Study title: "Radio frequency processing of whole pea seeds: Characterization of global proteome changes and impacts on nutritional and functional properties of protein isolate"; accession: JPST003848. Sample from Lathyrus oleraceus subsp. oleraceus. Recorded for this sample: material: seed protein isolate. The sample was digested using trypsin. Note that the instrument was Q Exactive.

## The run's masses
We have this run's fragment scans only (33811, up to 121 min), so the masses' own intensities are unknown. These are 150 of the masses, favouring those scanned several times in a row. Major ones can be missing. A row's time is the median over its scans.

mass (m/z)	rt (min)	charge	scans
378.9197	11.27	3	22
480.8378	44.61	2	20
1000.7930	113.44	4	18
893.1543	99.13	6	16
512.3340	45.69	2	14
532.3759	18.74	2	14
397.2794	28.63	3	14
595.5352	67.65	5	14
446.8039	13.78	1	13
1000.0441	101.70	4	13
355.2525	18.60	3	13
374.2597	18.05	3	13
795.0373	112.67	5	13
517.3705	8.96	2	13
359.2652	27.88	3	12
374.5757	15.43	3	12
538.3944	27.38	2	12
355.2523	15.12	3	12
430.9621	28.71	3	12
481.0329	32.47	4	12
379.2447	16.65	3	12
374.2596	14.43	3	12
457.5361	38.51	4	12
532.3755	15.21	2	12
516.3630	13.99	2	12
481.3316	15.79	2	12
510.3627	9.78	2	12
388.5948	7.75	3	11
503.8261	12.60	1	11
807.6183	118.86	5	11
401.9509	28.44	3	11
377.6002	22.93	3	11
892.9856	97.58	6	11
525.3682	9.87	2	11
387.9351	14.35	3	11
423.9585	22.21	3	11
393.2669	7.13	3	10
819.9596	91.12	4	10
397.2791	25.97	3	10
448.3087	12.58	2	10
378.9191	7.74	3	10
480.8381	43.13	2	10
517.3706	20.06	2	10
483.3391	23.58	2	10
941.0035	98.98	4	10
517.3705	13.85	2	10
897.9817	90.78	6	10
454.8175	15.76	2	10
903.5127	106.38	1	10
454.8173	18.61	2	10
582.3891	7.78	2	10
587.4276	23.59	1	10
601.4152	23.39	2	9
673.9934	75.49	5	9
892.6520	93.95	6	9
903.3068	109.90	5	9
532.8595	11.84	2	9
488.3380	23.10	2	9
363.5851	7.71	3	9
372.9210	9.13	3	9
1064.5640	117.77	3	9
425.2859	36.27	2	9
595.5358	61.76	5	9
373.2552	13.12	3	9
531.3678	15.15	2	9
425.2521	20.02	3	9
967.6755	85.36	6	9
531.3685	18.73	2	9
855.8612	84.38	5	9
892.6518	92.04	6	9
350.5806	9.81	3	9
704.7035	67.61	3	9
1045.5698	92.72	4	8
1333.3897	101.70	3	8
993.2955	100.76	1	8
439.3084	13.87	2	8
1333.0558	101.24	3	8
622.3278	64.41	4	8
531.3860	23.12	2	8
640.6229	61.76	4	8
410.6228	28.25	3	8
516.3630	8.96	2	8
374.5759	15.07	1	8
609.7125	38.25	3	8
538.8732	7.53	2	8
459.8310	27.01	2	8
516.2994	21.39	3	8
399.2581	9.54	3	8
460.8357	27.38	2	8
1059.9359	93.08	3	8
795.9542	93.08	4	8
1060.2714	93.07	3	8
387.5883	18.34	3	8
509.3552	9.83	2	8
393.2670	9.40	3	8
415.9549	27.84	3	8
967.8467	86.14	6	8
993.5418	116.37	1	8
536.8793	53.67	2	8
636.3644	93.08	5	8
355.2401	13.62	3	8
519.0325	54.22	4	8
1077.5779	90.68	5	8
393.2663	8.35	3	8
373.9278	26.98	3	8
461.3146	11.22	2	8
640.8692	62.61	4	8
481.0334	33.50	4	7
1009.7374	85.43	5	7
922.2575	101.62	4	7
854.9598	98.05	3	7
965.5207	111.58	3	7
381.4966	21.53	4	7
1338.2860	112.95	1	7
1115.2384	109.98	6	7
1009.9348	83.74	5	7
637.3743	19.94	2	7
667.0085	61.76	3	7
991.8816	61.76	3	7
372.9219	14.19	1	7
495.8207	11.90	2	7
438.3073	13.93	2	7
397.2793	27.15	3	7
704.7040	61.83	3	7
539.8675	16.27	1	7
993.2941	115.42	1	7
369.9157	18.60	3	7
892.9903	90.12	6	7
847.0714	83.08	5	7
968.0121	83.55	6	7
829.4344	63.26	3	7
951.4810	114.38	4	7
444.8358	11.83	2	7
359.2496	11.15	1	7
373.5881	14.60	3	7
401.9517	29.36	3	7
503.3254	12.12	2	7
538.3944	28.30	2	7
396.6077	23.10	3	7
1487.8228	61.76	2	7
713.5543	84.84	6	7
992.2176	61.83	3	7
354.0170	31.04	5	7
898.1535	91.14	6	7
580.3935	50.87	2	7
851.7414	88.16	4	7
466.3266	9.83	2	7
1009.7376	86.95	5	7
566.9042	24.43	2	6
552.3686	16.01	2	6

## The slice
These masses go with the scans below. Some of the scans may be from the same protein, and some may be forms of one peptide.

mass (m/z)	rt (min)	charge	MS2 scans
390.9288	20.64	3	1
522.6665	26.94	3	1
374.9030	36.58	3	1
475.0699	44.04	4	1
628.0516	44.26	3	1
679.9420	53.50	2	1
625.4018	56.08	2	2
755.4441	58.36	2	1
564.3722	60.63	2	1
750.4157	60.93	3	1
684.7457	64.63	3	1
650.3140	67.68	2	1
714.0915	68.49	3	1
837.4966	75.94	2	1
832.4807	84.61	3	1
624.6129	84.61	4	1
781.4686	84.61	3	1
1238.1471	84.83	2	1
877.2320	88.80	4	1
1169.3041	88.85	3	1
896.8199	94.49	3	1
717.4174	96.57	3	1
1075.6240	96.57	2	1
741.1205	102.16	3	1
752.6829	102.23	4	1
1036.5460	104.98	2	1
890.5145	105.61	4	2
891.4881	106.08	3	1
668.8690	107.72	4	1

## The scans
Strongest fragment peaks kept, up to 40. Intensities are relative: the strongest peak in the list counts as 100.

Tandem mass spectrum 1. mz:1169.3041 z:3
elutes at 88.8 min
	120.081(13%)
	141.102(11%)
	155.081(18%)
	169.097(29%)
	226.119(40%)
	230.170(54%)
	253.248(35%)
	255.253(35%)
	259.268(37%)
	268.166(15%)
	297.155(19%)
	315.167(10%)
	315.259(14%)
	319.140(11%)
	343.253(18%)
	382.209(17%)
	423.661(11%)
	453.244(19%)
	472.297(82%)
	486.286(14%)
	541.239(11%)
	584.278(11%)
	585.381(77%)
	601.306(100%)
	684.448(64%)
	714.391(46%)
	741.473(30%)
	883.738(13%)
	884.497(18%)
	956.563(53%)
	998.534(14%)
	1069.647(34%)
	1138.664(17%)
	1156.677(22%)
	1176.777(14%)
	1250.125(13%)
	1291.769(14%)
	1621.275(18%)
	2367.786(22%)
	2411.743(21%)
ID: [TMT6plex]-IEIVGTNISTPGAAPAVNAALGNFNGILPSGQGR [90%]
From: THO complex subunit 4A (KIW84_075973, A0A9D4VV41)
Peak assignments: y6+ = 601.306 | y7+ = 714.391 | y9+ = 884.497 | y10+ = 998.534 | b1+ = 343.253 | b2+ = 472.297 | b3+ = 585.381 | b4+ = 684.448 | b5+ = 741.473 | b7+ = 956.563 | b8+ = 1069.647 | b9+ = 1156.677 | y6-NH3+ = 584.278 | b9-H2O+ = 1138.664 | a1+ = 315.259 | int. AP-CO = 141.102 | int. PG = 155.081 | int. AP = 169.097 | int. PGA = 226.119 | int. PAV = 268.166 | int. PGAA = 297.155 | int. NIS = 315.167 | int. GNF = 319.140 | int. PAVN = 382.209 | int. PAVNA = 453.244 | imm. F = 120.081 | cleaved tag = 230.170

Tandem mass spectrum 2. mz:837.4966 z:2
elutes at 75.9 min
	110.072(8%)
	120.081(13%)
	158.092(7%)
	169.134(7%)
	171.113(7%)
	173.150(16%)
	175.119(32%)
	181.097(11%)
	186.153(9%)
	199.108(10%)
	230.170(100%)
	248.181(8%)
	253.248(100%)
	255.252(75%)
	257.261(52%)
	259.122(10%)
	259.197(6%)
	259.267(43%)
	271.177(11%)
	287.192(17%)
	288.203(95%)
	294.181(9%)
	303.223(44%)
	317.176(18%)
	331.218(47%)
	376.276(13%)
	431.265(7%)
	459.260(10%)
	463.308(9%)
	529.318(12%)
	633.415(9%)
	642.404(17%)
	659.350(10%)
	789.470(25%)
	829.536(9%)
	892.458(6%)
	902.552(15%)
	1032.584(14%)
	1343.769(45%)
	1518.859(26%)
ID: [TMT6plex]-TPTIFLLGAQDLR [99%]
From: acylaminoacyl-peptidase (KIW84_063256, A0A9D5A9E3)
Peak assignments: y1+ = 175.119 | y2+ = 288.203 | y6+ = 659.350 | y9+ = 1032.584 | y12+ = 1343.769 | b1+ = 331.218 | b3+ = 529.318 | b4+ = 642.404 | b5+ = 789.470 | b6+ = 902.552 | y1-NH3+ = 158.092 | y2-NH3+ = 271.177 | a1+ = 303.223 | int. FLLG = 431.265 | int. PTIF = 459.260 | imm. F = 120.081 | cleaved tag = 230.170

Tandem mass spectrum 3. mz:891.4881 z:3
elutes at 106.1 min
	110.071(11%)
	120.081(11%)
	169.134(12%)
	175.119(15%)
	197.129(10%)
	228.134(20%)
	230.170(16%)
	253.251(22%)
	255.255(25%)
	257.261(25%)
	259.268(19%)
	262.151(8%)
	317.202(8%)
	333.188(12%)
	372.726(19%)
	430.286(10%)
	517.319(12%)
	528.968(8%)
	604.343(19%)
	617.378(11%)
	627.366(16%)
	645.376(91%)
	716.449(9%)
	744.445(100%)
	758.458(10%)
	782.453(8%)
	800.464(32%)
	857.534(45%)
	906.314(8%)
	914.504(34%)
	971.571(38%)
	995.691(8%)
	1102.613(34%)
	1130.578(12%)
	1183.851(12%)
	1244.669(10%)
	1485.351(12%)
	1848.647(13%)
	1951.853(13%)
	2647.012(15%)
ID: [TMT6plex]-SLSQVLNMVDLLTDNPVLSAASR [99%]
From: Heat shock 22 kDa protein, mitochondrial (HSP22, P46254)
Peak assignments: y1+ = 175.119 | y2+ = 262.151 | y3+ = 333.188 | y6+ = 604.343 | y8+ = 800.464 | y9+ = 914.504 | y11+ = 1130.578 | b1+ = 317.202 | b2+ = 430.286 | b3+ = 517.319 | b4+ = 645.376 | b5+ = 744.445 | b6+ = 857.534 | b7+ = 971.571 | b8+ = 1102.613 | y8-H2O+ = 782.453 | b4-H2O+ = 627.366 | a4+ = 617.378 | a5+ = 716.449 | int. PV-CO = 169.134 | int. PV = 197.129 | int. QV = 228.134 | cleaved tag = 230.170

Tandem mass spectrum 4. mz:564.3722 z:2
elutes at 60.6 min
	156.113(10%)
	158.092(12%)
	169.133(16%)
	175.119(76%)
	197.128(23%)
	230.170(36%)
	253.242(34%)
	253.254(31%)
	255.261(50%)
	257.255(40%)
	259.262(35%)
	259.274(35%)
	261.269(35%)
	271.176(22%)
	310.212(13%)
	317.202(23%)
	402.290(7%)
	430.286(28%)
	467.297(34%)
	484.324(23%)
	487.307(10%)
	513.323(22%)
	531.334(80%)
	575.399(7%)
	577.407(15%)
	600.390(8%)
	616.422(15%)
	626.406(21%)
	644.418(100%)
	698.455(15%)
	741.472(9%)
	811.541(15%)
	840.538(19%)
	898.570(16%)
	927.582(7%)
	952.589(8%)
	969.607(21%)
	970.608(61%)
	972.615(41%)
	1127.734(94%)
ID: [TMT6plex]-TISLPVLR [99%]
From: Nodule inception protein (nin, Q8H0N2)
Peak assignments: y1+ = 175.119 | y4+ = 484.324 | b3+ = 531.334 | b4+ = 644.418 | b5+ = 741.472 | b6+ = 840.538 | y1-NH3+ = 158.092 | y2-NH3+ = 271.176 | y4-NH3+ = 467.297 | b3-H2O+ = 513.323 | b4-H2O+ = 626.406 | a4+ = 616.422 | precursor+ = 1127.734 | int. LPV = 310.212 | cleaved tag = 230.170

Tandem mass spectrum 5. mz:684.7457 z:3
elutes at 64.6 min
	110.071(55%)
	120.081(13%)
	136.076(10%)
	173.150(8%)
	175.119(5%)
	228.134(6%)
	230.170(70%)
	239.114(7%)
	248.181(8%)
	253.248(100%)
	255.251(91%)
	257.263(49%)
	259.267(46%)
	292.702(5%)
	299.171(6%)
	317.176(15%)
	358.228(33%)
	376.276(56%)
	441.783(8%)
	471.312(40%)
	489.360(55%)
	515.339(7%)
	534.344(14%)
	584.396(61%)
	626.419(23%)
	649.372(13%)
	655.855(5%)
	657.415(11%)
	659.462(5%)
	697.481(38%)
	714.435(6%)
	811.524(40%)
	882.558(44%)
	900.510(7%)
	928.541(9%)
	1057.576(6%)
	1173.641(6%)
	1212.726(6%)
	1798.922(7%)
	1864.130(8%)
ID: [TMT6plex]-QLLLNALESNTHLK[TMT6plex] [99%]
From: pyridoxal 5'-phosphate synthase (KIW84_045489, A0A9D4XNY1)
Peak assignments: y1+ = 376.276 | y2+ = 489.360 | y3+ = 626.419 | y6+ = 928.541 | y7+ = 1057.576 | b1+ = 358.228 | b2+ = 471.312 | b3+ = 584.396 | b4+ = 697.481 | b5+ = 811.524 | b6+ = 882.558 | int. LN = 228.134 | int. TH = 239.114 | int. LNA = 299.171 | imm. H = 110.071 | cleaved tag = 230.170

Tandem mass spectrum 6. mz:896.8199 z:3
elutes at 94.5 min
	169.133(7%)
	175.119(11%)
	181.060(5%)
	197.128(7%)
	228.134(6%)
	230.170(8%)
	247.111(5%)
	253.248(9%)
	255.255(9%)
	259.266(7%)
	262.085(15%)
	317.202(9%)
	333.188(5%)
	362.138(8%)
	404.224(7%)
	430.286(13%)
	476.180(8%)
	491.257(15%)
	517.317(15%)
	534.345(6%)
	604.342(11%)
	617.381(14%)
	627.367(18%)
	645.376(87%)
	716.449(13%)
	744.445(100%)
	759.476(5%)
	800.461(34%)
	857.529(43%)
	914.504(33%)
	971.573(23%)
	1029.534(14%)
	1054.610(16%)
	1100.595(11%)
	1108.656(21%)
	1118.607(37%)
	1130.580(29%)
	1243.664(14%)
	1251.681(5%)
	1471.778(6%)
Compared with scan 3, the neutral mass is about 16.00 Da heavier. The peaks in common include that scan's b6+, b7+, y1+, y3+, y6+, y8+, y9+ and y11+. Shifted by that mass: scan 3's b8+ to 1118.607.
ID: [TMT6plex]-SLSQVLNM[Oxidation]VDLLTDNPVLSAASR [99%]
From: Heat shock 22 kDa protein, mitochondrial (HSP22, P46254)
Peak assignments: y1+ = 175.119 | y3+ = 333.188 | y4+ = 404.224 | y5+ = 491.257 | y6+ = 604.342 | y8+ = 800.461 | y9+ = 914.504 | y10+ = 1029.534 | y11+ = 1130.580 | y12+ = 1243.664 | y14+ = 1471.778 | b1+ = 317.202 | b2+ = 430.286 | b3+ = 517.317 | b4+ = 645.376 | b5+ = 744.445 | b6+ = 857.529 | b7+ = 971.573 | b8+ = 1118.607 | b4-H2O+ = 627.367 | b8-CH4SO+ = 1054.610 | b8-H2O+ = 1100.595 | a4+ = 617.381 | a5+ = 716.449 | int. PV-CO = 169.133 | int. PV = 197.128 | int. QV = 228.134 | int. M[Oxidation]V = 247.111 | int. NM[Oxidation] = 262.085 | int. M[Oxidation]VD = 362.138 | int. NM[Oxidation]VD = 476.180 | cleaved tag = 230.170

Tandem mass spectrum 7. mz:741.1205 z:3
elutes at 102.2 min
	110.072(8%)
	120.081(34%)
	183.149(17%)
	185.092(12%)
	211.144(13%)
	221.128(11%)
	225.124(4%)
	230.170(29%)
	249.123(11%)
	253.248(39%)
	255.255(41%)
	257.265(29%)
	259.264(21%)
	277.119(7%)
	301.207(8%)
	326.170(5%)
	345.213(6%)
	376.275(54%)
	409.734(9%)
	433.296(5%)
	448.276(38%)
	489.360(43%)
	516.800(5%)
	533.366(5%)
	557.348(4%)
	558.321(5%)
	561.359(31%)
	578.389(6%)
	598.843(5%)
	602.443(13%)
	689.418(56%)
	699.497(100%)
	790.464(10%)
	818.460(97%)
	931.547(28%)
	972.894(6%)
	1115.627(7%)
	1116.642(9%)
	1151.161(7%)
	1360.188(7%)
ID: [TMT6plex]-AFLQELTTFEIPLLK[TMT6plex] [90%]
From: THO complex subunit 7A (KIW84_015329, A0A9D5BQH9)
Peak assignments: y1+ = 376.275 | y2+ = 489.360 | y3+ = 602.443 | y4+ = 699.497 | b1+ = 301.207 | b2+ = 448.276 | b3+ = 561.359 | b4+ = 689.418 | b5+ = 818.460 | b6+ = 931.547 | b8-H2O+ = 1115.627 | a3+ = 533.366 | a5+ = 790.464 | int. IP-CO = 183.149 | int. IP = 211.144 | int. TF-CO = 221.128 | int. TF = 249.123 | int. FE = 277.119 | imm. F = 120.081 | cleaved tag = 230.170

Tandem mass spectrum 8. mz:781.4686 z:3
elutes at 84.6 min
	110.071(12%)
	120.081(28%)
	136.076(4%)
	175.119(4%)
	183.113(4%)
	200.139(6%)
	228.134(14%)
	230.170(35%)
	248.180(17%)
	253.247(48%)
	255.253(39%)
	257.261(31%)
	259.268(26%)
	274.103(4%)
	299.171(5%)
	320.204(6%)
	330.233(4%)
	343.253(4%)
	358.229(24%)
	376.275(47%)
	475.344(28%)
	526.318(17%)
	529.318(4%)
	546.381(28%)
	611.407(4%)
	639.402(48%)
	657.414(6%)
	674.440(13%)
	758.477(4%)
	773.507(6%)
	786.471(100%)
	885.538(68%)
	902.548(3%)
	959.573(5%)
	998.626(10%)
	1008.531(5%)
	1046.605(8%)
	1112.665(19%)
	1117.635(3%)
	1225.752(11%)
ID: [TMT6plex]-QPALFVINIASGEVQAVK[TMT6plex] [99%]
From: acylaminoacyl-peptidase (KIW84_063256, A0A9D5A9E3)
Peak assignments: y1+ = 376.275 | y2+ = 475.344 | y3+ = 546.381 | y4+ = 674.440 | y5+ = 773.507 | y6+ = 902.548 | y7+ = 959.573 | y8+ = 1046.605 | y9+ = 1117.635 | b1+ = 358.229 | b3+ = 526.318 | b4+ = 639.402 | b5+ = 786.471 | b6+ = 885.538 | b7+ = 998.626 | b8+ = 1112.665 | b9+ = 1225.752 | y4-NH3+ = 657.414 | a1+ = 330.233 | a4+ = 611.407 | a5+ = 758.477 | int. IN-CO = 200.139 | int. IN = 228.134 | int. SGE = 274.103 | int. NIA = 299.171 | imm. F = 120.081 | cleaved tag = 230.170

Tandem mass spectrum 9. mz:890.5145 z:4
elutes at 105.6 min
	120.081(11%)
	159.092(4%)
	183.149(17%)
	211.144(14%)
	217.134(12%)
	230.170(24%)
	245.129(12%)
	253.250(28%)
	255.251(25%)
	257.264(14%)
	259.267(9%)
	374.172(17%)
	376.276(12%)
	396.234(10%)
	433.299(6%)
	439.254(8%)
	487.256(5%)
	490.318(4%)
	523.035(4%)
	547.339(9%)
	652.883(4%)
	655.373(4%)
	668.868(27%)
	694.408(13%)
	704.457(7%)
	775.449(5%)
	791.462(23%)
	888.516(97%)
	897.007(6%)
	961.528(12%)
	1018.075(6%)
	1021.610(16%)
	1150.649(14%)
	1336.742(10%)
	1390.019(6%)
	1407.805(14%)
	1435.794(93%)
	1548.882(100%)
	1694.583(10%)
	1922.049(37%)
ID: [TMT6plex]-YGVK[TMT6plex]DEWVLPFEIVPIIDVPPFGNK[TMT6plex] [99%]
From: leucine--tRNA ligase (KIW84_054755, A0A9D5AIW8)
Peak assignments: y1+ = 376.276 | y2+ = 490.318 | y3+ = 547.339 | y4+ = 694.408 | y5+ = 791.462 | y5++ = 396.234 | y6+ = 888.516 | b5+ = 1021.610 | b6+ = 1150.649 | b7+ = 1336.742 | b7++ = 668.868 | b8+ = 1435.794 | b9+ = 1548.882 | b11++ = 897.007 | b12+ = 1922.049 | b12++ = 961.528 | b13++ = 1018.075 | a8+ = 1407.805 | int. LP-CO = 183.149 | int. LP = 211.144 | int. PF-CO = 217.134 | int. PF = 245.129 | int. PFE = 374.172 | int. EIVP = 439.254 | int. LPFE = 487.256 | imm. F = 120.081 | imm. W = 159.092 | cleaved tag = 230.170

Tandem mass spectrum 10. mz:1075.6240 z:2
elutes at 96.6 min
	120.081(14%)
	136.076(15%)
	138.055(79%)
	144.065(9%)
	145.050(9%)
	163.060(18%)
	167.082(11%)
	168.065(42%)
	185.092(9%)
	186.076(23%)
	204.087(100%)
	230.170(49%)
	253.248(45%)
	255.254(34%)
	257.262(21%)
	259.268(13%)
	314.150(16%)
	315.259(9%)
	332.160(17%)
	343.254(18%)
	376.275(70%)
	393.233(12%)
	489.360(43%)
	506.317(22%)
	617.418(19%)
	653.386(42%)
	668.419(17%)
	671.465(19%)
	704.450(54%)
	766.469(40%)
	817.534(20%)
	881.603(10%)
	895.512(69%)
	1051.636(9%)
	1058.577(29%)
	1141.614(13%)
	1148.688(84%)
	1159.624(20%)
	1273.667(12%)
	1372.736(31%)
ID: [TMT6plex]-WLSYFPPLAIEDLK[TMT6plex] [60%]; [TMT6plex]-LRYSNNGDALLALGSK[TMT6plex] [10%]; other [30%]
From: leucine--tRNA ligase (KIW84_054755, A0A9D5AIW8), if the peptide is right
Peak assignments (top candidate): y1+ = 376.275 | y2+ = 489.360 | imm. F = 120.081 | imm. Y = 136.076 | cleaved tag = 230.170

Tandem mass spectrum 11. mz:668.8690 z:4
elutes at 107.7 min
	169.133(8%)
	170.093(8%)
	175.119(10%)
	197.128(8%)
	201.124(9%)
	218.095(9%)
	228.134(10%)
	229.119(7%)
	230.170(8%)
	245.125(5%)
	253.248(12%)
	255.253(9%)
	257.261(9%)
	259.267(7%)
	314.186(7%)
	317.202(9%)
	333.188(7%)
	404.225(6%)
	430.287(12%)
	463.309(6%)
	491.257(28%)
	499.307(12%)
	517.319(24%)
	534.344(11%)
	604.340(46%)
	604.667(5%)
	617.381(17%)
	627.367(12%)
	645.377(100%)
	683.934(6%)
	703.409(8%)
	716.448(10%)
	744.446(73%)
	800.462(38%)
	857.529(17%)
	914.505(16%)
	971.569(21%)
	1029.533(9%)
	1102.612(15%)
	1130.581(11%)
The same neutral mass as scan 3, at another charge, but 2 min later. The peaks in common include that scan's b7+, b8+, y1+, y3+, y6+, y8+, y9+ and y11+.
ID: [TMT6plex]-SLSQVLNMVDLLTDNPVLSAASR [99%]
From: Heat shock 22 kDa protein, mitochondrial (HSP22, P46254)
Peak assignments: y1+ = 175.119 | y3+ = 333.188 | y4+ = 404.225 | y5+ = 491.257 | y6+ = 604.340 | y7+ = 703.409 | y8+ = 800.462 | y9+ = 914.505 | y10+ = 1029.533 | y11+ = 1130.581 | b1+ = 317.202 | b2+ = 430.287 | b3+ = 517.319 | b4+ = 645.377 | b5+ = 744.446 | b6+ = 857.529 | b7+ = 971.569 | b8+ = 1102.612 | y2-NH3+ = 245.125 | b3-H2O+ = 499.307 | b4-H2O+ = 627.367 | a4+ = 617.381 | a5+ = 716.448 | int. PV-CO = 169.133 | int. PV = 197.128 | int. LS = 201.124 | int. QV = 228.134 | int. DL = 229.119 | cleaved tag = 230.170

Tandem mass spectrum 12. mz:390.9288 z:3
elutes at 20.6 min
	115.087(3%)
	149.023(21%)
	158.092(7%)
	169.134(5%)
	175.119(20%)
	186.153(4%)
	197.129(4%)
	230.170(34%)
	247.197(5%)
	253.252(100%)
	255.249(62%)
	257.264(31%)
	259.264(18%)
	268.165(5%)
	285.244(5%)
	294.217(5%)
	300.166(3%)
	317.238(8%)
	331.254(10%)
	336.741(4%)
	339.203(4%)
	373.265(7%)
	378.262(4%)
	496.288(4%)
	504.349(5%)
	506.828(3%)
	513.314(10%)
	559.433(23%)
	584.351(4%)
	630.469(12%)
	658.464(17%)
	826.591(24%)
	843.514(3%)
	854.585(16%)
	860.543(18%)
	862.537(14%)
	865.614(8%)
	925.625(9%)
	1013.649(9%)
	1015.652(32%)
ID: [TMT6plex]-K[TMT6plex]APVAAR [99%]
From: PCI domain-containing protein (KIW84_050394, A0A9D5A9A8)
Peak assignments: y1+ = 175.119 | y5+ = 513.314 | y6+ = 584.351 | b1++ = 294.217 | b2+ = 658.464 | b3++ = 378.262 | b4+ = 854.585 | b5+ = 925.625 | y1-NH3+ = 158.092 | y3-NH3+ = 300.166 | y5-NH3+ = 496.288 | a1+ = 559.433 | a2+ = 630.469 | a4+ = 826.591 | int. APV = 268.165 | int. APVA = 339.203 | cleaved tag = 230.170

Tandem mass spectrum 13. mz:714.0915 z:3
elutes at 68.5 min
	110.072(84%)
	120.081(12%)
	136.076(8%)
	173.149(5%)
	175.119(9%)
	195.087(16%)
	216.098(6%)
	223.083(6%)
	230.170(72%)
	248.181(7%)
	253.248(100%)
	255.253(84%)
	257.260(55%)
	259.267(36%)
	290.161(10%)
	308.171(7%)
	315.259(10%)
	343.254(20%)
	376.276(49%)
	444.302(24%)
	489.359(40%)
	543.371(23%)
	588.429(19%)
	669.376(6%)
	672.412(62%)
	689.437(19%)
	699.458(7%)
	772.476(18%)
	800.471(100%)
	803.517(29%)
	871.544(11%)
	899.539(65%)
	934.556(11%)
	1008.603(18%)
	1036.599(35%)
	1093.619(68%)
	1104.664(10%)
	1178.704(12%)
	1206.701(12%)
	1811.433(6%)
ID: [TMT6plex]-ITVEQVHGLMSQVIK[TMT6plex] [99%]
From: Proteasome regulatory particle subunit RPN11 (KIW84_050903, A0A9D4WMK4)
Peak assignments: y1+ = 376.276 | y2+ = 489.359 | y3+ = 588.429 | y5+ = 803.517 | y6+ = 934.556 | y8+ = 1104.664 | b1+ = 343.254 | b2+ = 444.302 | b3+ = 543.371 | b4+ = 672.412 | b5+ = 800.471 | b6+ = 899.539 | b7+ = 1036.599 | b8+ = 1093.619 | b9+ = 1206.701 | b10++ = 669.376 | y4-NH3+ = 699.458 | a1+ = 315.259 | a5+ = 772.476 | a6+ = 871.544 | a7+ = 1008.603 | a9+ = 1178.704 | int. HG = 195.087 | int. SQ = 216.098 | int. HGL = 308.171 | imm. H = 110.072 | cleaved tag = 230.170

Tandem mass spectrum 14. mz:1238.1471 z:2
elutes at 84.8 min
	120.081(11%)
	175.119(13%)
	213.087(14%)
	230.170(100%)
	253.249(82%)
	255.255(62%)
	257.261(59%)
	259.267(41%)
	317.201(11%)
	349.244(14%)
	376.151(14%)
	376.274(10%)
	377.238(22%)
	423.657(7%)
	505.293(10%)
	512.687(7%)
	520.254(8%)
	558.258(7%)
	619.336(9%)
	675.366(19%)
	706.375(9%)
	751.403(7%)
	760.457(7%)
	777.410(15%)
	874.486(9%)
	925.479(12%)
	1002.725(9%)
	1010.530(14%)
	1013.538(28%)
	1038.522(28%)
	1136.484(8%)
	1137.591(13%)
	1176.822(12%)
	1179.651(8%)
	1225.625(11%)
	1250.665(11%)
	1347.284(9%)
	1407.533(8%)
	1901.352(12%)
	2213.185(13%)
ID: [TMT6plex]-FQGGSAFNVIPDYVTIGGTFR [99%]
From: IAA-amino acid hydrolase ILR1-like 1 (KIW84_045959, A0A9D5ASI2)
Peak assignments: y1+ = 175.119 | y7+ = 751.403 | y9+ = 1013.538 | y11+ = 1225.625 | b1+ = 377.238 | b2+ = 505.293 | b4+ = 619.336 | b5+ = 706.375 | b6+ = 777.410 | b8+ = 1038.522 | b9+ = 1137.591 | b10+ = 1250.665 | y5-NH3+ = 520.254 | a1+ = 349.244 | a8+ = 1010.530 | int. PDY = 376.151 | imm. F = 120.081 | cleaved tag = 230.170

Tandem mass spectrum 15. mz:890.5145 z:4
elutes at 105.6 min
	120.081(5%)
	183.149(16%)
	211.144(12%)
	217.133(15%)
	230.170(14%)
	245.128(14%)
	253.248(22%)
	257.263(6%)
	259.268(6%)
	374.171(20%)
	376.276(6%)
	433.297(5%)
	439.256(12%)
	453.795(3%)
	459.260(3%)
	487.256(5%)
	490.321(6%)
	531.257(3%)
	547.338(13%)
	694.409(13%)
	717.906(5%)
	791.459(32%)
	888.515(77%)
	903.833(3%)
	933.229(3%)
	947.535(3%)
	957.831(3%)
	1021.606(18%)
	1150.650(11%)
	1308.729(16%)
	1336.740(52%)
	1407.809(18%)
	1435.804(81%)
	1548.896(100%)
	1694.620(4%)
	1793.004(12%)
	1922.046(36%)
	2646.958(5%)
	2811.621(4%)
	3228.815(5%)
Same precursor as scan 9 and at about the same time. The peaks in common include that scan's b9+, b12+, y1+, y2+, y3+, y4+, y5+ and y6+.
ID: [TMT6plex]-YGVK[TMT6plex]DEWVLPFEIVPIIDVPPFGNK[TMT6plex] [99%]
From: leucine--tRNA ligase (KIW84_054755, A0A9D5AIW8)
Peak assignments: y1+ = 376.276 | y2+ = 490.321 | y3+ = 547.338 | y4+ = 694.409 | y5+ = 791.459 | y6+ = 888.515 | b4++ = 453.795 | b5+ = 1021.606 | b6+ = 1150.650 | b7+ = 1336.740 | b8+ = 1435.804 | b9+ = 1548.896 | b11+ = 1793.004 | b12+ = 1922.046 | y11-H2O+ = 1407.809 | a7+ = 1308.729 | int. LP-CO = 183.149 | int. LP = 211.144 | int. PF-CO = 217.133 | int. PF = 245.128 | int. PFE = 374.171 | int. EIVP = 439.256 | int. LPFE = 487.256 | imm. F = 120.081 | cleaved tag = 230.170

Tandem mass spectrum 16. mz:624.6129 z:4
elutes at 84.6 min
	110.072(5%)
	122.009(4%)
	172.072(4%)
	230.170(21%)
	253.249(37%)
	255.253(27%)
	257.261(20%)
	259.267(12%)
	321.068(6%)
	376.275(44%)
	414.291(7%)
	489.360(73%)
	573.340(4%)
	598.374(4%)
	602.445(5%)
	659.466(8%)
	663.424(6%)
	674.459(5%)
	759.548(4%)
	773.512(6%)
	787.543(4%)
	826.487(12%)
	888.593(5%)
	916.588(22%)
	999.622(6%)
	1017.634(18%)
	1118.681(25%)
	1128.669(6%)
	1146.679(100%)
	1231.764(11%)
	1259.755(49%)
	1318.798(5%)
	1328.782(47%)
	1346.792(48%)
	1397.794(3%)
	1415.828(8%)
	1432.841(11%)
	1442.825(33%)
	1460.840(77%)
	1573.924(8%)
ID: [+229.1629]-SK[+229.1629]IETELSNIC[+45.9877]NGILK[+229.1629] [90%]
From: a variant or close relative of 14-3-3-like protein (P46266)
Peak assignments: y1+ = 376.275 | y2+ = 489.360 | y3+ = 602.445 | y4+ = 659.466 | y5+ = 773.512 | b2+ = 674.459 | b3+ = 787.543 | b4+ = 916.588 | b5+ = 1017.634 | b6+ = 1146.679 | b7+ = 1259.755 | b8+ = 1346.792 | b9+ = 1460.840 | b10+ = 1573.924 | b5-H2O+ = 999.622 | b6-H2O+ = 1128.669 | b8-H2O+ = 1328.782 | b9-H2O+ = 1442.825 | a3+ = 759.548 | a4+ = 888.593 | a6+ = 1118.681 | a7+ = 1231.764 | a8+ = 1318.798 | a9+ = 1432.841 | int. NG = 172.072 | int. C[+45.9877]NG = 321.068 | cleaved tag = 230.170

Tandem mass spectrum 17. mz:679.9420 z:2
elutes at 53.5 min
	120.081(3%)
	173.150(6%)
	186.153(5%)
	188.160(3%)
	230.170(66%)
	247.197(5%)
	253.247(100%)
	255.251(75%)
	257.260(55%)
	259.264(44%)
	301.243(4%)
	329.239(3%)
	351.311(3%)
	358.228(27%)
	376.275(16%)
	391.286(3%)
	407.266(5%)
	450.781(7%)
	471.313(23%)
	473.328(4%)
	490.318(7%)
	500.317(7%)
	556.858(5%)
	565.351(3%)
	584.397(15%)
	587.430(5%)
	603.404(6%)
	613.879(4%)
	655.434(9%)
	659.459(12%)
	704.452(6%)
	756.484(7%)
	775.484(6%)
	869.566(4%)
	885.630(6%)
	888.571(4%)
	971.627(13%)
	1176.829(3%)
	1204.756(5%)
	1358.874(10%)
ID: [TMT6plex]-QLLATINK[TMT6plex] [99%]
From: Methionine aminopeptidase 2 (KIW84_065744, A0A9D5A7U2)
Peak assignments: y1+ = 376.275 | y2+ = 490.318 | y3+ = 603.404 | y4+ = 704.452 | y5+ = 775.484 | y6+ = 888.571 | b1+ = 358.228 | b2+ = 471.313 | b3+ = 584.397 | b4+ = 655.434 | b5+ = 756.484 | b6+ = 869.566 | precursor+ = 1358.874 | cleaved tag = 230.170

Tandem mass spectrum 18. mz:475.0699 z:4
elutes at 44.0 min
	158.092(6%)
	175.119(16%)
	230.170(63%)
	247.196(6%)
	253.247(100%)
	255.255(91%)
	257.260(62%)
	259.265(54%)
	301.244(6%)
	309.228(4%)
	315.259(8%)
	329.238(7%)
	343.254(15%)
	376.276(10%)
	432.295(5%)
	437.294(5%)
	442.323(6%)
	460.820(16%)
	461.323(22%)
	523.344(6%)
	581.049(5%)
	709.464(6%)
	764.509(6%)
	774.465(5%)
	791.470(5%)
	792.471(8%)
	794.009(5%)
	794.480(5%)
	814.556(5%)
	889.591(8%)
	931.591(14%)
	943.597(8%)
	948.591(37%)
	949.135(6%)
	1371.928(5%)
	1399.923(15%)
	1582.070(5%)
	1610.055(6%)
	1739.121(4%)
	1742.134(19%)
ID: [TMT6plex]-K[TMT6plex]VQEVK[TMT6plex]PLIR [90%]
From: leucine--tRNA ligase (KIW84_054755, A0A9D5AIW8)
Peak assignments: y1+ = 175.119 | b3+ = 814.556 | b4+ = 943.597 | b6+ = 1399.923 | b8+ = 1610.055 | y1-NH3+ = 158.092 | a6+ = 1371.928 | a8+ = 1582.070 | precursor++ = 949.135 | cleaved tag = 230.170

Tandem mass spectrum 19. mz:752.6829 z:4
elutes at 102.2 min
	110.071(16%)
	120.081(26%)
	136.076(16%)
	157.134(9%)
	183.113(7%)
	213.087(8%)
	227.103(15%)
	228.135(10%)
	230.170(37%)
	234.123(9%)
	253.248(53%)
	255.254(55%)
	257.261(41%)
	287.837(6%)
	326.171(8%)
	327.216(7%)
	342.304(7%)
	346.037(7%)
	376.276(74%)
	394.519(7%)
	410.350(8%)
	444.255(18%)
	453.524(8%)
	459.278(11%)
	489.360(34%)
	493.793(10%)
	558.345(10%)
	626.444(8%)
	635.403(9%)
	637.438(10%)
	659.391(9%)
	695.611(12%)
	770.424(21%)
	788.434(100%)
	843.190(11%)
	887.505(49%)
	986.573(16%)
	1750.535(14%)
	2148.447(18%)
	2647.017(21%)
ID: [TMT6plex]-ATGVTEVVLAINYQPEVMLNFLK[TMT6plex] [90%]
From: mannose-1-phosphate guanylyltransferase (KIW84_021280, A0A9D5B9R5)
Peak assignments: y1+ = 376.276 | y2+ = 489.360 | b3+ = 459.278 | b4+ = 558.345 | b5+ = 659.391 | b6+ = 788.434 | b7+ = 887.505 | b8+ = 986.573 | b6-H2O+ = 770.424 | int. PE = 227.103 | int. IN = 228.135 | int. PEV = 326.171 | imm. F = 120.081 | imm. Y = 136.076 | cleaved tag = 230.170

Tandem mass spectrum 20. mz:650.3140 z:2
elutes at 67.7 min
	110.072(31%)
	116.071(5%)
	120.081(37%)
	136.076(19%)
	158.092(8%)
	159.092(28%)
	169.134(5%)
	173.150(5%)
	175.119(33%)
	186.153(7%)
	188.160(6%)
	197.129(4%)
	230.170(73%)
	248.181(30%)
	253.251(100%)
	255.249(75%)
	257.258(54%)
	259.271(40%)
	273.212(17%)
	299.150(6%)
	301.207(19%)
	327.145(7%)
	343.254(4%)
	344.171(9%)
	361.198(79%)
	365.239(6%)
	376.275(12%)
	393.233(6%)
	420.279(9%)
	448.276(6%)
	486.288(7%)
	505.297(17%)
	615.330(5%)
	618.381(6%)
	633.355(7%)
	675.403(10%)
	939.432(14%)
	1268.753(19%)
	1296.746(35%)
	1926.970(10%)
ID: [+229.1629]-AFGLGC[+45.9877]DWR [90%]
From: leucine--tRNA ligase (KIW84_054755, A0A9D5AIW8)
Peak assignments: y1+ = 175.119 | y2+ = 361.198 | b1+ = 301.207 | b2+ = 448.276 | b3+ = 505.297 | b4+ = 618.381 | b5+ = 675.403 | b7+ = 939.432 | y1-NH3+ = 158.092 | y2-NH3+ = 344.171 | a1+ = 273.212 | a2+ = 420.279 | imm. F = 120.081 | imm. W = 159.092 | cleaved tag = 230.170

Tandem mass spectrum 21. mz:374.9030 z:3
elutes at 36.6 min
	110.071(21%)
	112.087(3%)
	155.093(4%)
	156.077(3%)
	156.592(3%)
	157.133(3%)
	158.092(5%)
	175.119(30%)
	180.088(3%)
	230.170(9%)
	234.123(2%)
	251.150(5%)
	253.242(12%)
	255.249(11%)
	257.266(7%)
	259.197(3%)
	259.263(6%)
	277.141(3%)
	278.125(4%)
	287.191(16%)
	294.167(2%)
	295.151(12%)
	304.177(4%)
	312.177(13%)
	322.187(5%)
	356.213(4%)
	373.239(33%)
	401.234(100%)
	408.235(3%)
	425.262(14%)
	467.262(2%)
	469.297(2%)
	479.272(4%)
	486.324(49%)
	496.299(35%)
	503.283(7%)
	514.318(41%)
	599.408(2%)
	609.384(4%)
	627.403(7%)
ID: [TMT6plex]-GNLLALHR [99%]
From: PCI domain-containing protein (KIW84_050394, A0A9D5A9A8)
Peak assignments: y1+ = 175.119 | y2+ = 312.177 | y2++ = 156.592 | y3+ = 425.262 | y4+ = 496.299 | y5+ = 609.384 | b1+ = 287.191 | b2+ = 401.234 | b3+ = 514.318 | b4+ = 627.403 | y1-NH3+ = 158.092 | y2-H2O+ = 294.167 | y2-NH3+ = 295.151 | y3-NH3+ = 408.235 | y4-NH3+ = 479.272 | a1+ = 259.197 | a2+ = 373.239 | a3+ = 486.324 | a4+ = 599.408 | int. LH = 251.150 | int. ALH = 322.187 | imm. H = 110.071 | imm. R-NH3 = 112.087 | cleaved tag = 230.170

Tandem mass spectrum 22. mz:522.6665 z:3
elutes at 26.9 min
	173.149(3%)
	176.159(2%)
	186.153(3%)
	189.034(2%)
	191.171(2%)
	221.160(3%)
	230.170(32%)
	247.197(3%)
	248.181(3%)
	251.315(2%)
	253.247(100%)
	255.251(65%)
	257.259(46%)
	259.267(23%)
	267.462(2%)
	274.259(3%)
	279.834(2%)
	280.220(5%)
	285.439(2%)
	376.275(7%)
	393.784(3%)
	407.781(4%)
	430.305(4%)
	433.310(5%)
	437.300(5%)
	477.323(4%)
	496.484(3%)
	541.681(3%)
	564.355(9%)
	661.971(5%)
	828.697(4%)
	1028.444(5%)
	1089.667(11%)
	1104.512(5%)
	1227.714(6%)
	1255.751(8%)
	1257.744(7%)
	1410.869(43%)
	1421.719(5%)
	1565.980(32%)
ID: no confident match

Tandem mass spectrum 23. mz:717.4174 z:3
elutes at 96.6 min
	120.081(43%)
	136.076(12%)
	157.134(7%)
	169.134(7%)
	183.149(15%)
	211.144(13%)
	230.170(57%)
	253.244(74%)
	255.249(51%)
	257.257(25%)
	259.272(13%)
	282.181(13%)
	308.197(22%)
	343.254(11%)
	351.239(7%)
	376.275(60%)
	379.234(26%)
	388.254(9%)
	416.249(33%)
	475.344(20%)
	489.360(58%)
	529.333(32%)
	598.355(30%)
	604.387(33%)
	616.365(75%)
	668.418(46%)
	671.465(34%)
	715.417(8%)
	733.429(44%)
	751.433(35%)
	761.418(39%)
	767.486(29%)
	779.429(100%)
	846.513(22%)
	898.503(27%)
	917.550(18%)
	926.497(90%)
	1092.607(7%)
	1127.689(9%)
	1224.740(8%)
ID: [TMT6plex]-WLSYFPPLAIEDLK[TMT6plex] [99%]
From: leucine--tRNA ligase (KIW84_054755, A0A9D5AIW8)
Peak assignments: y1+ = 376.275 | y2+ = 489.360 | y3+ = 604.387 | y4+ = 733.429 | y5+ = 846.513 | y6+ = 917.550 | y8+ = 1127.689 | y9+ = 1224.740 | b1+ = 416.249 | b2+ = 529.333 | b3+ = 616.365 | b4+ = 779.429 | b5+ = 926.497 | y4-H2O+ = 715.417 | b3-H2O+ = 598.355 | b4-H2O+ = 761.418 | a1+ = 388.254 | a4+ = 751.433 | a5+ = 898.503 | int. PL-CO = 183.149 | int. PL = 211.144 | int. PLA = 282.181 | int. PPL = 308.197 | int. PPLA = 379.234 | imm. F = 120.081 | imm. Y = 136.076 | cleaved tag = 230.170

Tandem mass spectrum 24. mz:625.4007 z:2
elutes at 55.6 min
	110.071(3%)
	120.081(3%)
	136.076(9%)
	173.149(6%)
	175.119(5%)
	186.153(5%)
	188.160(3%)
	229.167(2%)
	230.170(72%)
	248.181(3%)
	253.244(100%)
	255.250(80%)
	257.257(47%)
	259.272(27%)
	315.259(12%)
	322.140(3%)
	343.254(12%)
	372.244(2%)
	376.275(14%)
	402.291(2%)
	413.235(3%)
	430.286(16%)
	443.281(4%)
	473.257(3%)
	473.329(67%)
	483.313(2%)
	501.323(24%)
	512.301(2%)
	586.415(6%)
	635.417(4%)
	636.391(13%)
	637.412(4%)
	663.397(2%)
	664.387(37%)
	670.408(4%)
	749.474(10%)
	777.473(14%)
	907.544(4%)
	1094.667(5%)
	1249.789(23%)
ID: [TMT6plex]-LSAYLPK[TMT6plex] [99%]
From: PCI domain-containing protein (KIW84_050394, A0A9D5A9A8)
Peak assignments: y1+ = 376.275 | y2+ = 473.329 | y3+ = 586.415 | y4+ = 749.474 | y6+ = 907.544 | b1+ = 343.254 | b2+ = 430.286 | b3+ = 501.323 | b4+ = 664.387 | b5+ = 777.473 | b3-H2O+ = 483.313 | a1+ = 315.259 | a2+ = 402.291 | a4+ = 636.391 | precursor+ = 1249.789 | int. SAY = 322.140 | imm. Y = 136.076 | cleaved tag = 230.170

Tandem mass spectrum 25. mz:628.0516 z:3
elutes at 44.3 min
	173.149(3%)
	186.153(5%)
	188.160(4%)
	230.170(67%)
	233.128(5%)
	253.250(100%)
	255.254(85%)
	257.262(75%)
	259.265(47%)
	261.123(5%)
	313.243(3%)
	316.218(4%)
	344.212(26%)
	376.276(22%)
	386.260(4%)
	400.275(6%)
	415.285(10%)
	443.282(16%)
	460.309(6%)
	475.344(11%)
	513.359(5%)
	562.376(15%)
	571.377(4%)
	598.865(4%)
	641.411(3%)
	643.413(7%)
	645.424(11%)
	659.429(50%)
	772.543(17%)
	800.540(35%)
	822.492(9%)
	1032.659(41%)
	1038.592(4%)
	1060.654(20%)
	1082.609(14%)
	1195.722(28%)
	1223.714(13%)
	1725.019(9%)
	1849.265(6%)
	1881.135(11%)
ID: [TMT6plex]-NVK[TMT6plex]PYYPSVK[TMT6plex] [99%]
From: glucan endo-1,3-beta-D-glucosidase (KIW84_074120, A0A9D4VQH9)
Peak assignments: y1+ = 376.276 | y2+ = 475.344 | y3+ = 562.376 | y4+ = 659.429 | y5+ = 822.492 | y7+ = 1082.609 | b1+ = 344.212 | b2+ = 443.282 | b3+ = 800.540 | b5+ = 1060.654 | b6+ = 1223.714 | a1+ = 316.218 | a2+ = 415.285 | a3+ = 772.543 | a5+ = 1032.659 | a6+ = 1195.722 | cleaved tag = 230.170

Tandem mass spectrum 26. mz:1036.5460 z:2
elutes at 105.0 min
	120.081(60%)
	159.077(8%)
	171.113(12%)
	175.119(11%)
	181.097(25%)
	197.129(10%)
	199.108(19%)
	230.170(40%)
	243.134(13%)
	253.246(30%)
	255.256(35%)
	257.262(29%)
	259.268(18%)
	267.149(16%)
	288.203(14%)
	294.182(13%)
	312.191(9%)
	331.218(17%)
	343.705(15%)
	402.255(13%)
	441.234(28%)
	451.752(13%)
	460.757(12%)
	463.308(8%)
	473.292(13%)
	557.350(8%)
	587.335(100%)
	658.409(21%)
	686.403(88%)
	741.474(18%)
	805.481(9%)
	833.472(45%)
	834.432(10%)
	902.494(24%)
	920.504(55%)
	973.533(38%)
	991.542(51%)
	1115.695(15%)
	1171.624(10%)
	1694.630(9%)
ID: [TMT6plex]-TAANVFSAPTLELFFGSA [90%]
From: Peroxisome assembly protein 22 (KIW84_057376, A0A9D4X341)
Peak assignments: b1+ = 331.218 | b2+ = 402.255 | b3+ = 473.292 | b4+ = 587.335 | b5+ = 686.403 | b6+ = 833.472 | b7+ = 920.504 | b8+ = 991.542 | y2-H2O+ = 159.077 | b7-H2O+ = 902.494 | b8-H2O+ = 973.533 | b10-H2O+ = 1171.624 | a5+ = 658.409 | a6+ = 805.481 | int. PT-CO = 171.113 | int. PT-H2O = 181.097 | int. PT = 199.108 | int. LE = 243.134 | int. PTL-H2O = 294.182 | int. PTL = 312.191 | int. PTLE = 441.234 | imm. F = 120.081 | cleaved tag = 230.170

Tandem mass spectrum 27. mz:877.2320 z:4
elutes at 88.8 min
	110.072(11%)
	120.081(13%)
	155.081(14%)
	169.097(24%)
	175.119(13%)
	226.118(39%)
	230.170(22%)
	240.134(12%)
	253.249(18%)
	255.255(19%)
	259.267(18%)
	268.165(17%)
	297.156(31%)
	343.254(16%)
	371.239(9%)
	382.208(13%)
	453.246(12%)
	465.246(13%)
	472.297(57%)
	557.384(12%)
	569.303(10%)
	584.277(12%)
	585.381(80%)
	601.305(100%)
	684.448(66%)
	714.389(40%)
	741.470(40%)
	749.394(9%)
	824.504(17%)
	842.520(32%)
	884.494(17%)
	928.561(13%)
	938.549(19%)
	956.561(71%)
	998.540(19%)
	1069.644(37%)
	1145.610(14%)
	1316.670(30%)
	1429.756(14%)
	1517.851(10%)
Same neutral mass as scan 1, in a different charge state and at about the same time. Recurring here: that scan's b4+, b5+, b7+, b8+, y6+, y7+, y9+ and y10+.
ID: [TMT6plex]-IEIVGTNISTPGAAPAVNAALGNFNGILPSGQGR [90%]
From: THO complex subunit 4A (KIW84_075973, A0A9D4VV41)
Peak assignments: y1+ = 175.119 | y6+ = 601.305 | y7+ = 714.389 | y9+ = 884.494 | y10+ = 998.540 | y11+ = 1145.610 | y13+ = 1316.670 | y14+ = 1429.756 | b1+ = 343.254 | b2+ = 472.297 | b3+ = 585.381 | b4+ = 684.448 | b5+ = 741.470 | b6+ = 842.520 | b7+ = 956.561 | b8+ = 1069.644 | y6-NH3+ = 584.277 | b6-H2O+ = 824.504 | b7-H2O+ = 938.549 | a3+ = 557.384 | a7+ = 928.561 | int. PG = 155.081 | int. AP = 169.097 | int. PGA = 226.118 | int. AAP = 240.134 | int. PAV = 268.165 | int. PGAA = 297.156 | int. PAVN = 382.208 | int. PAVNA = 453.246 | int. PGAAPA = 465.246 | imm. F = 120.081 | cleaved tag = 230.170

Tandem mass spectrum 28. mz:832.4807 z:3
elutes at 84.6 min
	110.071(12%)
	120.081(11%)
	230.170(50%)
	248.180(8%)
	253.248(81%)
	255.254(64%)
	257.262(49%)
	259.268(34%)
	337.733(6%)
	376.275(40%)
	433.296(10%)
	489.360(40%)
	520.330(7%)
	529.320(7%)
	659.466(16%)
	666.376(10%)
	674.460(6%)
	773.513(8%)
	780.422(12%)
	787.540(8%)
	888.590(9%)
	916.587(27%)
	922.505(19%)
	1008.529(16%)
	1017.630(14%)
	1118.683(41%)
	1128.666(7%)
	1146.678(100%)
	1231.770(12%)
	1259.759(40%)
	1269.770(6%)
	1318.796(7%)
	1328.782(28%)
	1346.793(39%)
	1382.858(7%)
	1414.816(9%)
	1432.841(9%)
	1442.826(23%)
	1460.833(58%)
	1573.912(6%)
The same neutral mass as scan 16, at another charge and at about the same time. The peaks in common include that scan's b7+, b8+, b9+, b10+, y1+, y2+, y4+ and y5+.
ID: [+229.1629]-SK[+229.1629]IETELSNIC[+45.9877]NGILK[+229.1629] [90%]
From: a variant or close relative of 14-3-3-like protein (P46266)
Peak assignments: y1+ = 376.275 | y2+ = 489.360 | y4+ = 659.466 | y5+ = 773.513 | y6+ = 922.505 | b2+ = 674.460 | b2++ = 337.733 | b3+ = 787.540 | b4+ = 916.587 | b5+ = 1017.630 | b6+ = 1146.678 | b7+ = 1259.759 | b8+ = 1346.793 | b9+ = 1460.833 | b10+ = 1573.912 | y10-H2O++ = 666.376 | b6-H2O+ = 1128.666 | b8-H2O+ = 1328.782 | b9-H2O+ = 1442.826 | a4+ = 888.590 | a6+ = 1118.683 | a7+ = 1231.770 | a8+ = 1318.796 | a9+ = 1432.841 | cleaved tag = 230.170

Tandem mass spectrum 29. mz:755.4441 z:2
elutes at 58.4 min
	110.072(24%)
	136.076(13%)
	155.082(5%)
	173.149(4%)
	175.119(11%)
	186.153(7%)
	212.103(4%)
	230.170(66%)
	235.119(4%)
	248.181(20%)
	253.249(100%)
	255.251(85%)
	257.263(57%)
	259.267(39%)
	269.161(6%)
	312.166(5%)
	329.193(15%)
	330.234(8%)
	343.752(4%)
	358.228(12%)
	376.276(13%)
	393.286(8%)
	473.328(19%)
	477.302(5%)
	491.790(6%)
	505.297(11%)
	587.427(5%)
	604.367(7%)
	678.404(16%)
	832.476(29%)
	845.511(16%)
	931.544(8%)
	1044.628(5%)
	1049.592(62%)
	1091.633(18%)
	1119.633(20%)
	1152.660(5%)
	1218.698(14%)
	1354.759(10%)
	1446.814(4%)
ID: [TMT6plex]-QFVIDVLHPGR [99%]
From: 40S ribosomal protein S24 (KIW84_063972, A0A9D4WAW9)
Peak assignments: y1+ = 175.119 | y3+ = 329.193 | y6+ = 678.404 | y10+ = 1152.660 | b1+ = 358.228 | b2+ = 505.297 | b3+ = 604.367 | b5+ = 832.476 | b6+ = 931.544 | b7+ = 1044.628 | y3-NH3+ = 312.166 | a1+ = 330.234 | a2+ = 477.302 | imm. H = 110.072 | cleaved tag = 230.170

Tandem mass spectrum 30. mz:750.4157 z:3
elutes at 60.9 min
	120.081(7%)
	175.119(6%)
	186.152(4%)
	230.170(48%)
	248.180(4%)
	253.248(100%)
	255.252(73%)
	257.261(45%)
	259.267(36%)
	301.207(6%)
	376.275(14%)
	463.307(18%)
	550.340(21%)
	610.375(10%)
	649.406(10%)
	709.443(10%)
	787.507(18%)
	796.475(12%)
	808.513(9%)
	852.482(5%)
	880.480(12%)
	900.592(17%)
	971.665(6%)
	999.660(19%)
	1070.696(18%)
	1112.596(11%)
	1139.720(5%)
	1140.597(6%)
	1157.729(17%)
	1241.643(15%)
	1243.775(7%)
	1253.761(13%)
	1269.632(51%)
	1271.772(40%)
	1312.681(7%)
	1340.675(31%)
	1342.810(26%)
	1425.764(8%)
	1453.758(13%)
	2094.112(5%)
ID: [+229.1629]-GSC[+45.9877]K[+229.1629]PYEAIFVSSK[+229.1629] [90%]
From: acylaminoacyl-peptidase (KIW84_063256, A0A9D5A9E3)
Peak assignments: y1+ = 376.275 | y2+ = 463.307 | y3+ = 550.340 | y4+ = 649.406 | y5+ = 796.475 | b4+ = 880.480 | b6+ = 1140.597 | b7+ = 1269.632 | b8+ = 1340.675 | b9+ = 1453.758 | a4+ = 852.482 | a6+ = 1112.596 | a7+ = 1241.643 | a8+ = 1312.681 | a9+ = 1425.764 | imm. F = 120.081 | cleaved tag = 230.170

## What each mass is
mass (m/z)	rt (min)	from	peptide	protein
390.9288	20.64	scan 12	[TMT6plex]-K[TMT6plex]APVAAR	PCI domain-containing protein (A0A9D5A9A8)
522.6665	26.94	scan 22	unknown	-
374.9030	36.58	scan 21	[TMT6plex]-GNLLALHR	PCI domain-containing protein (A0A9D5A9A8)
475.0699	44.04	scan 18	[TMT6plex]-K[TMT6plex]VQEVK[TMT6plex]PLIR	leucine--tRNA ligase (A0A9D5AIW8)
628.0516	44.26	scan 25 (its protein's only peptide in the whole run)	[TMT6plex]-NVK[TMT6plex]PYYPSVK[TMT6plex]	glucan endo-1,3-beta-D-glucosidase (A0A9D4VQH9) (rests on one peptide)
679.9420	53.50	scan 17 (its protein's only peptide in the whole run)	[TMT6plex]-QLLATINK[TMT6plex]	Methionine aminopeptidase 2 (A0A9D5A7U2) (rests on one peptide)
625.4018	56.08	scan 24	[TMT6plex]-LSAYLPK[TMT6plex]	PCI domain-containing protein (A0A9D5A9A8)
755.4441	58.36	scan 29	[TMT6plex]-QFVIDVLHPGR	40S ribosomal protein S24 (A0A9D4WAW9)
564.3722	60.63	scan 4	[TMT6plex]-TISLPVLR	nin
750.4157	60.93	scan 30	[+229.1629]-GSC[+45.9877]K[+229.1629]PYEAIFVSSK[+229.1629]	acylaminoacyl-peptidase (A0A9D5A9E3)
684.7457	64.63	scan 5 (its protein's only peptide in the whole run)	[TMT6plex]-QLLLNALESNTHLK[TMT6plex]	pyridoxal 5'-phosphate synthase (A0A9D4XNY1) (rests on one peptide)
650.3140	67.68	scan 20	[+229.1629]-AFGLGC[+45.9877]DWR	leucine--tRNA ligase (A0A9D5AIW8)
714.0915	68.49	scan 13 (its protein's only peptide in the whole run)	[TMT6plex]-ITVEQVHGLMSQVIK[TMT6plex]	Proteasome regulatory particle subunit RPN11 (A0A9D4WMK4) (rests on one peptide)
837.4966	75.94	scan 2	[TMT6plex]-TPTIFLLGAQDLR	acylaminoacyl-peptidase (A0A9D5A9E3)
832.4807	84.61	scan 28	[+229.1629]-SK[+229.1629]IETELSNIC[+45.9877]NGILK[+229.1629]	a variant or close relative of 14-3-3-like protein (P46266)
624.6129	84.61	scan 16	[+229.1629]-SK[+229.1629]IETELSNIC[+45.9877]NGILK[+229.1629]	a variant or close relative of 14-3-3-like protein (P46266)
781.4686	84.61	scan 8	[TMT6plex]-QPALFVINIASGEVQAVK[TMT6plex]	acylaminoacyl-peptidase (A0A9D5A9E3)
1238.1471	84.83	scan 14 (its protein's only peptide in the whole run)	[TMT6plex]-FQGGSAFNVIPDYVTIGGTFR	IAA-amino acid hydrolase ILR1-like 1 (A0A9D5ASI2) (rests on one peptide)
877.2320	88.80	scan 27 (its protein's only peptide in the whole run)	[TMT6plex]-IEIVGTNISTPGAAPAVNAALGNFNGILPSGQGR	THO complex subunit 4A (A0A9D4VV41) (rests on one peptide)
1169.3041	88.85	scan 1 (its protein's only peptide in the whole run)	[TMT6plex]-IEIVGTNISTPGAAPAVNAALGNFNGILPSGQGR	THO complex subunit 4A (A0A9D4VV41) (rests on one peptide)
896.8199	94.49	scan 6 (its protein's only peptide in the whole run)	[TMT6plex]-SLSQVLNM[Oxidation]VDLLTDNPVLSAASR	HSP22 (rests on one peptide)
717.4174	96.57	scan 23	[TMT6plex]-WLSYFPPLAIEDLK[TMT6plex]	leucine--tRNA ligase (A0A9D5AIW8)
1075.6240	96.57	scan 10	[TMT6plex]-WLSYFPPLAIEDLK[TMT6plex] (uncertain)	leucine--tRNA ligase (A0A9D5AIW8), if the peptide is right
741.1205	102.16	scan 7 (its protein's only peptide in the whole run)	[TMT6plex]-AFLQELTTFEIPLLK[TMT6plex]	THO complex subunit 7A (A0A9D5BQH9) (rests on one peptide)
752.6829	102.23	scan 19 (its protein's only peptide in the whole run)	[TMT6plex]-ATGVTEVVLAINYQPEVMLNFLK[TMT6plex]	mannose-1-phosphate guanylyltransferase (A0A9D5B9R5) (rests on one peptide)
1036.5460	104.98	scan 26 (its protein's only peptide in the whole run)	[TMT6plex]-TAANVFSAPTLELFFGSA	Peroxisome assembly protein 22 (A0A9D4X341) (rests on one peptide)
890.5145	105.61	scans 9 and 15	[TMT6plex]-YGVK[TMT6plex]DEWVLPFEIVPIIDVPPFGNK[TMT6plex]	leucine--tRNA ligase (A0A9D5AIW8)
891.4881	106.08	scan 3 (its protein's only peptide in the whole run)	[TMT6plex]-SLSQVLNMVDLLTDNPVLSAASR	HSP22 (rests on one peptide)
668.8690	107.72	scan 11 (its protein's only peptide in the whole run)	[TMT6plex]-SLSQVLNMVDLLTDNPVLSAASR	HSP22 (rests on one peptide)

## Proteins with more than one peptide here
- Scans 2, 8 and 30: 3 peptides of acylaminoacyl-peptidase (KIW84_063256, A0A9D5A9E3). These scans cover residues 270-287, 567-580 and 756-768 of its 822 residues.
- Scans 9, 15, 18, 20 and 23: 4 peptides of leucine--tRNA ligase (KIW84_054755, A0A9D5AIW8). These scans cover residues 215-237, 451-475 and 521-530 of its 1121 residues. Scan 10 may belong here too.
- Scans 12, 21 and 24: 3 peptides of PCI domain-containing protein (KIW84_050394, A0A9D5A9A8). These scans cover residues 84-90, 183-190 and 269-275 of its 488 residues.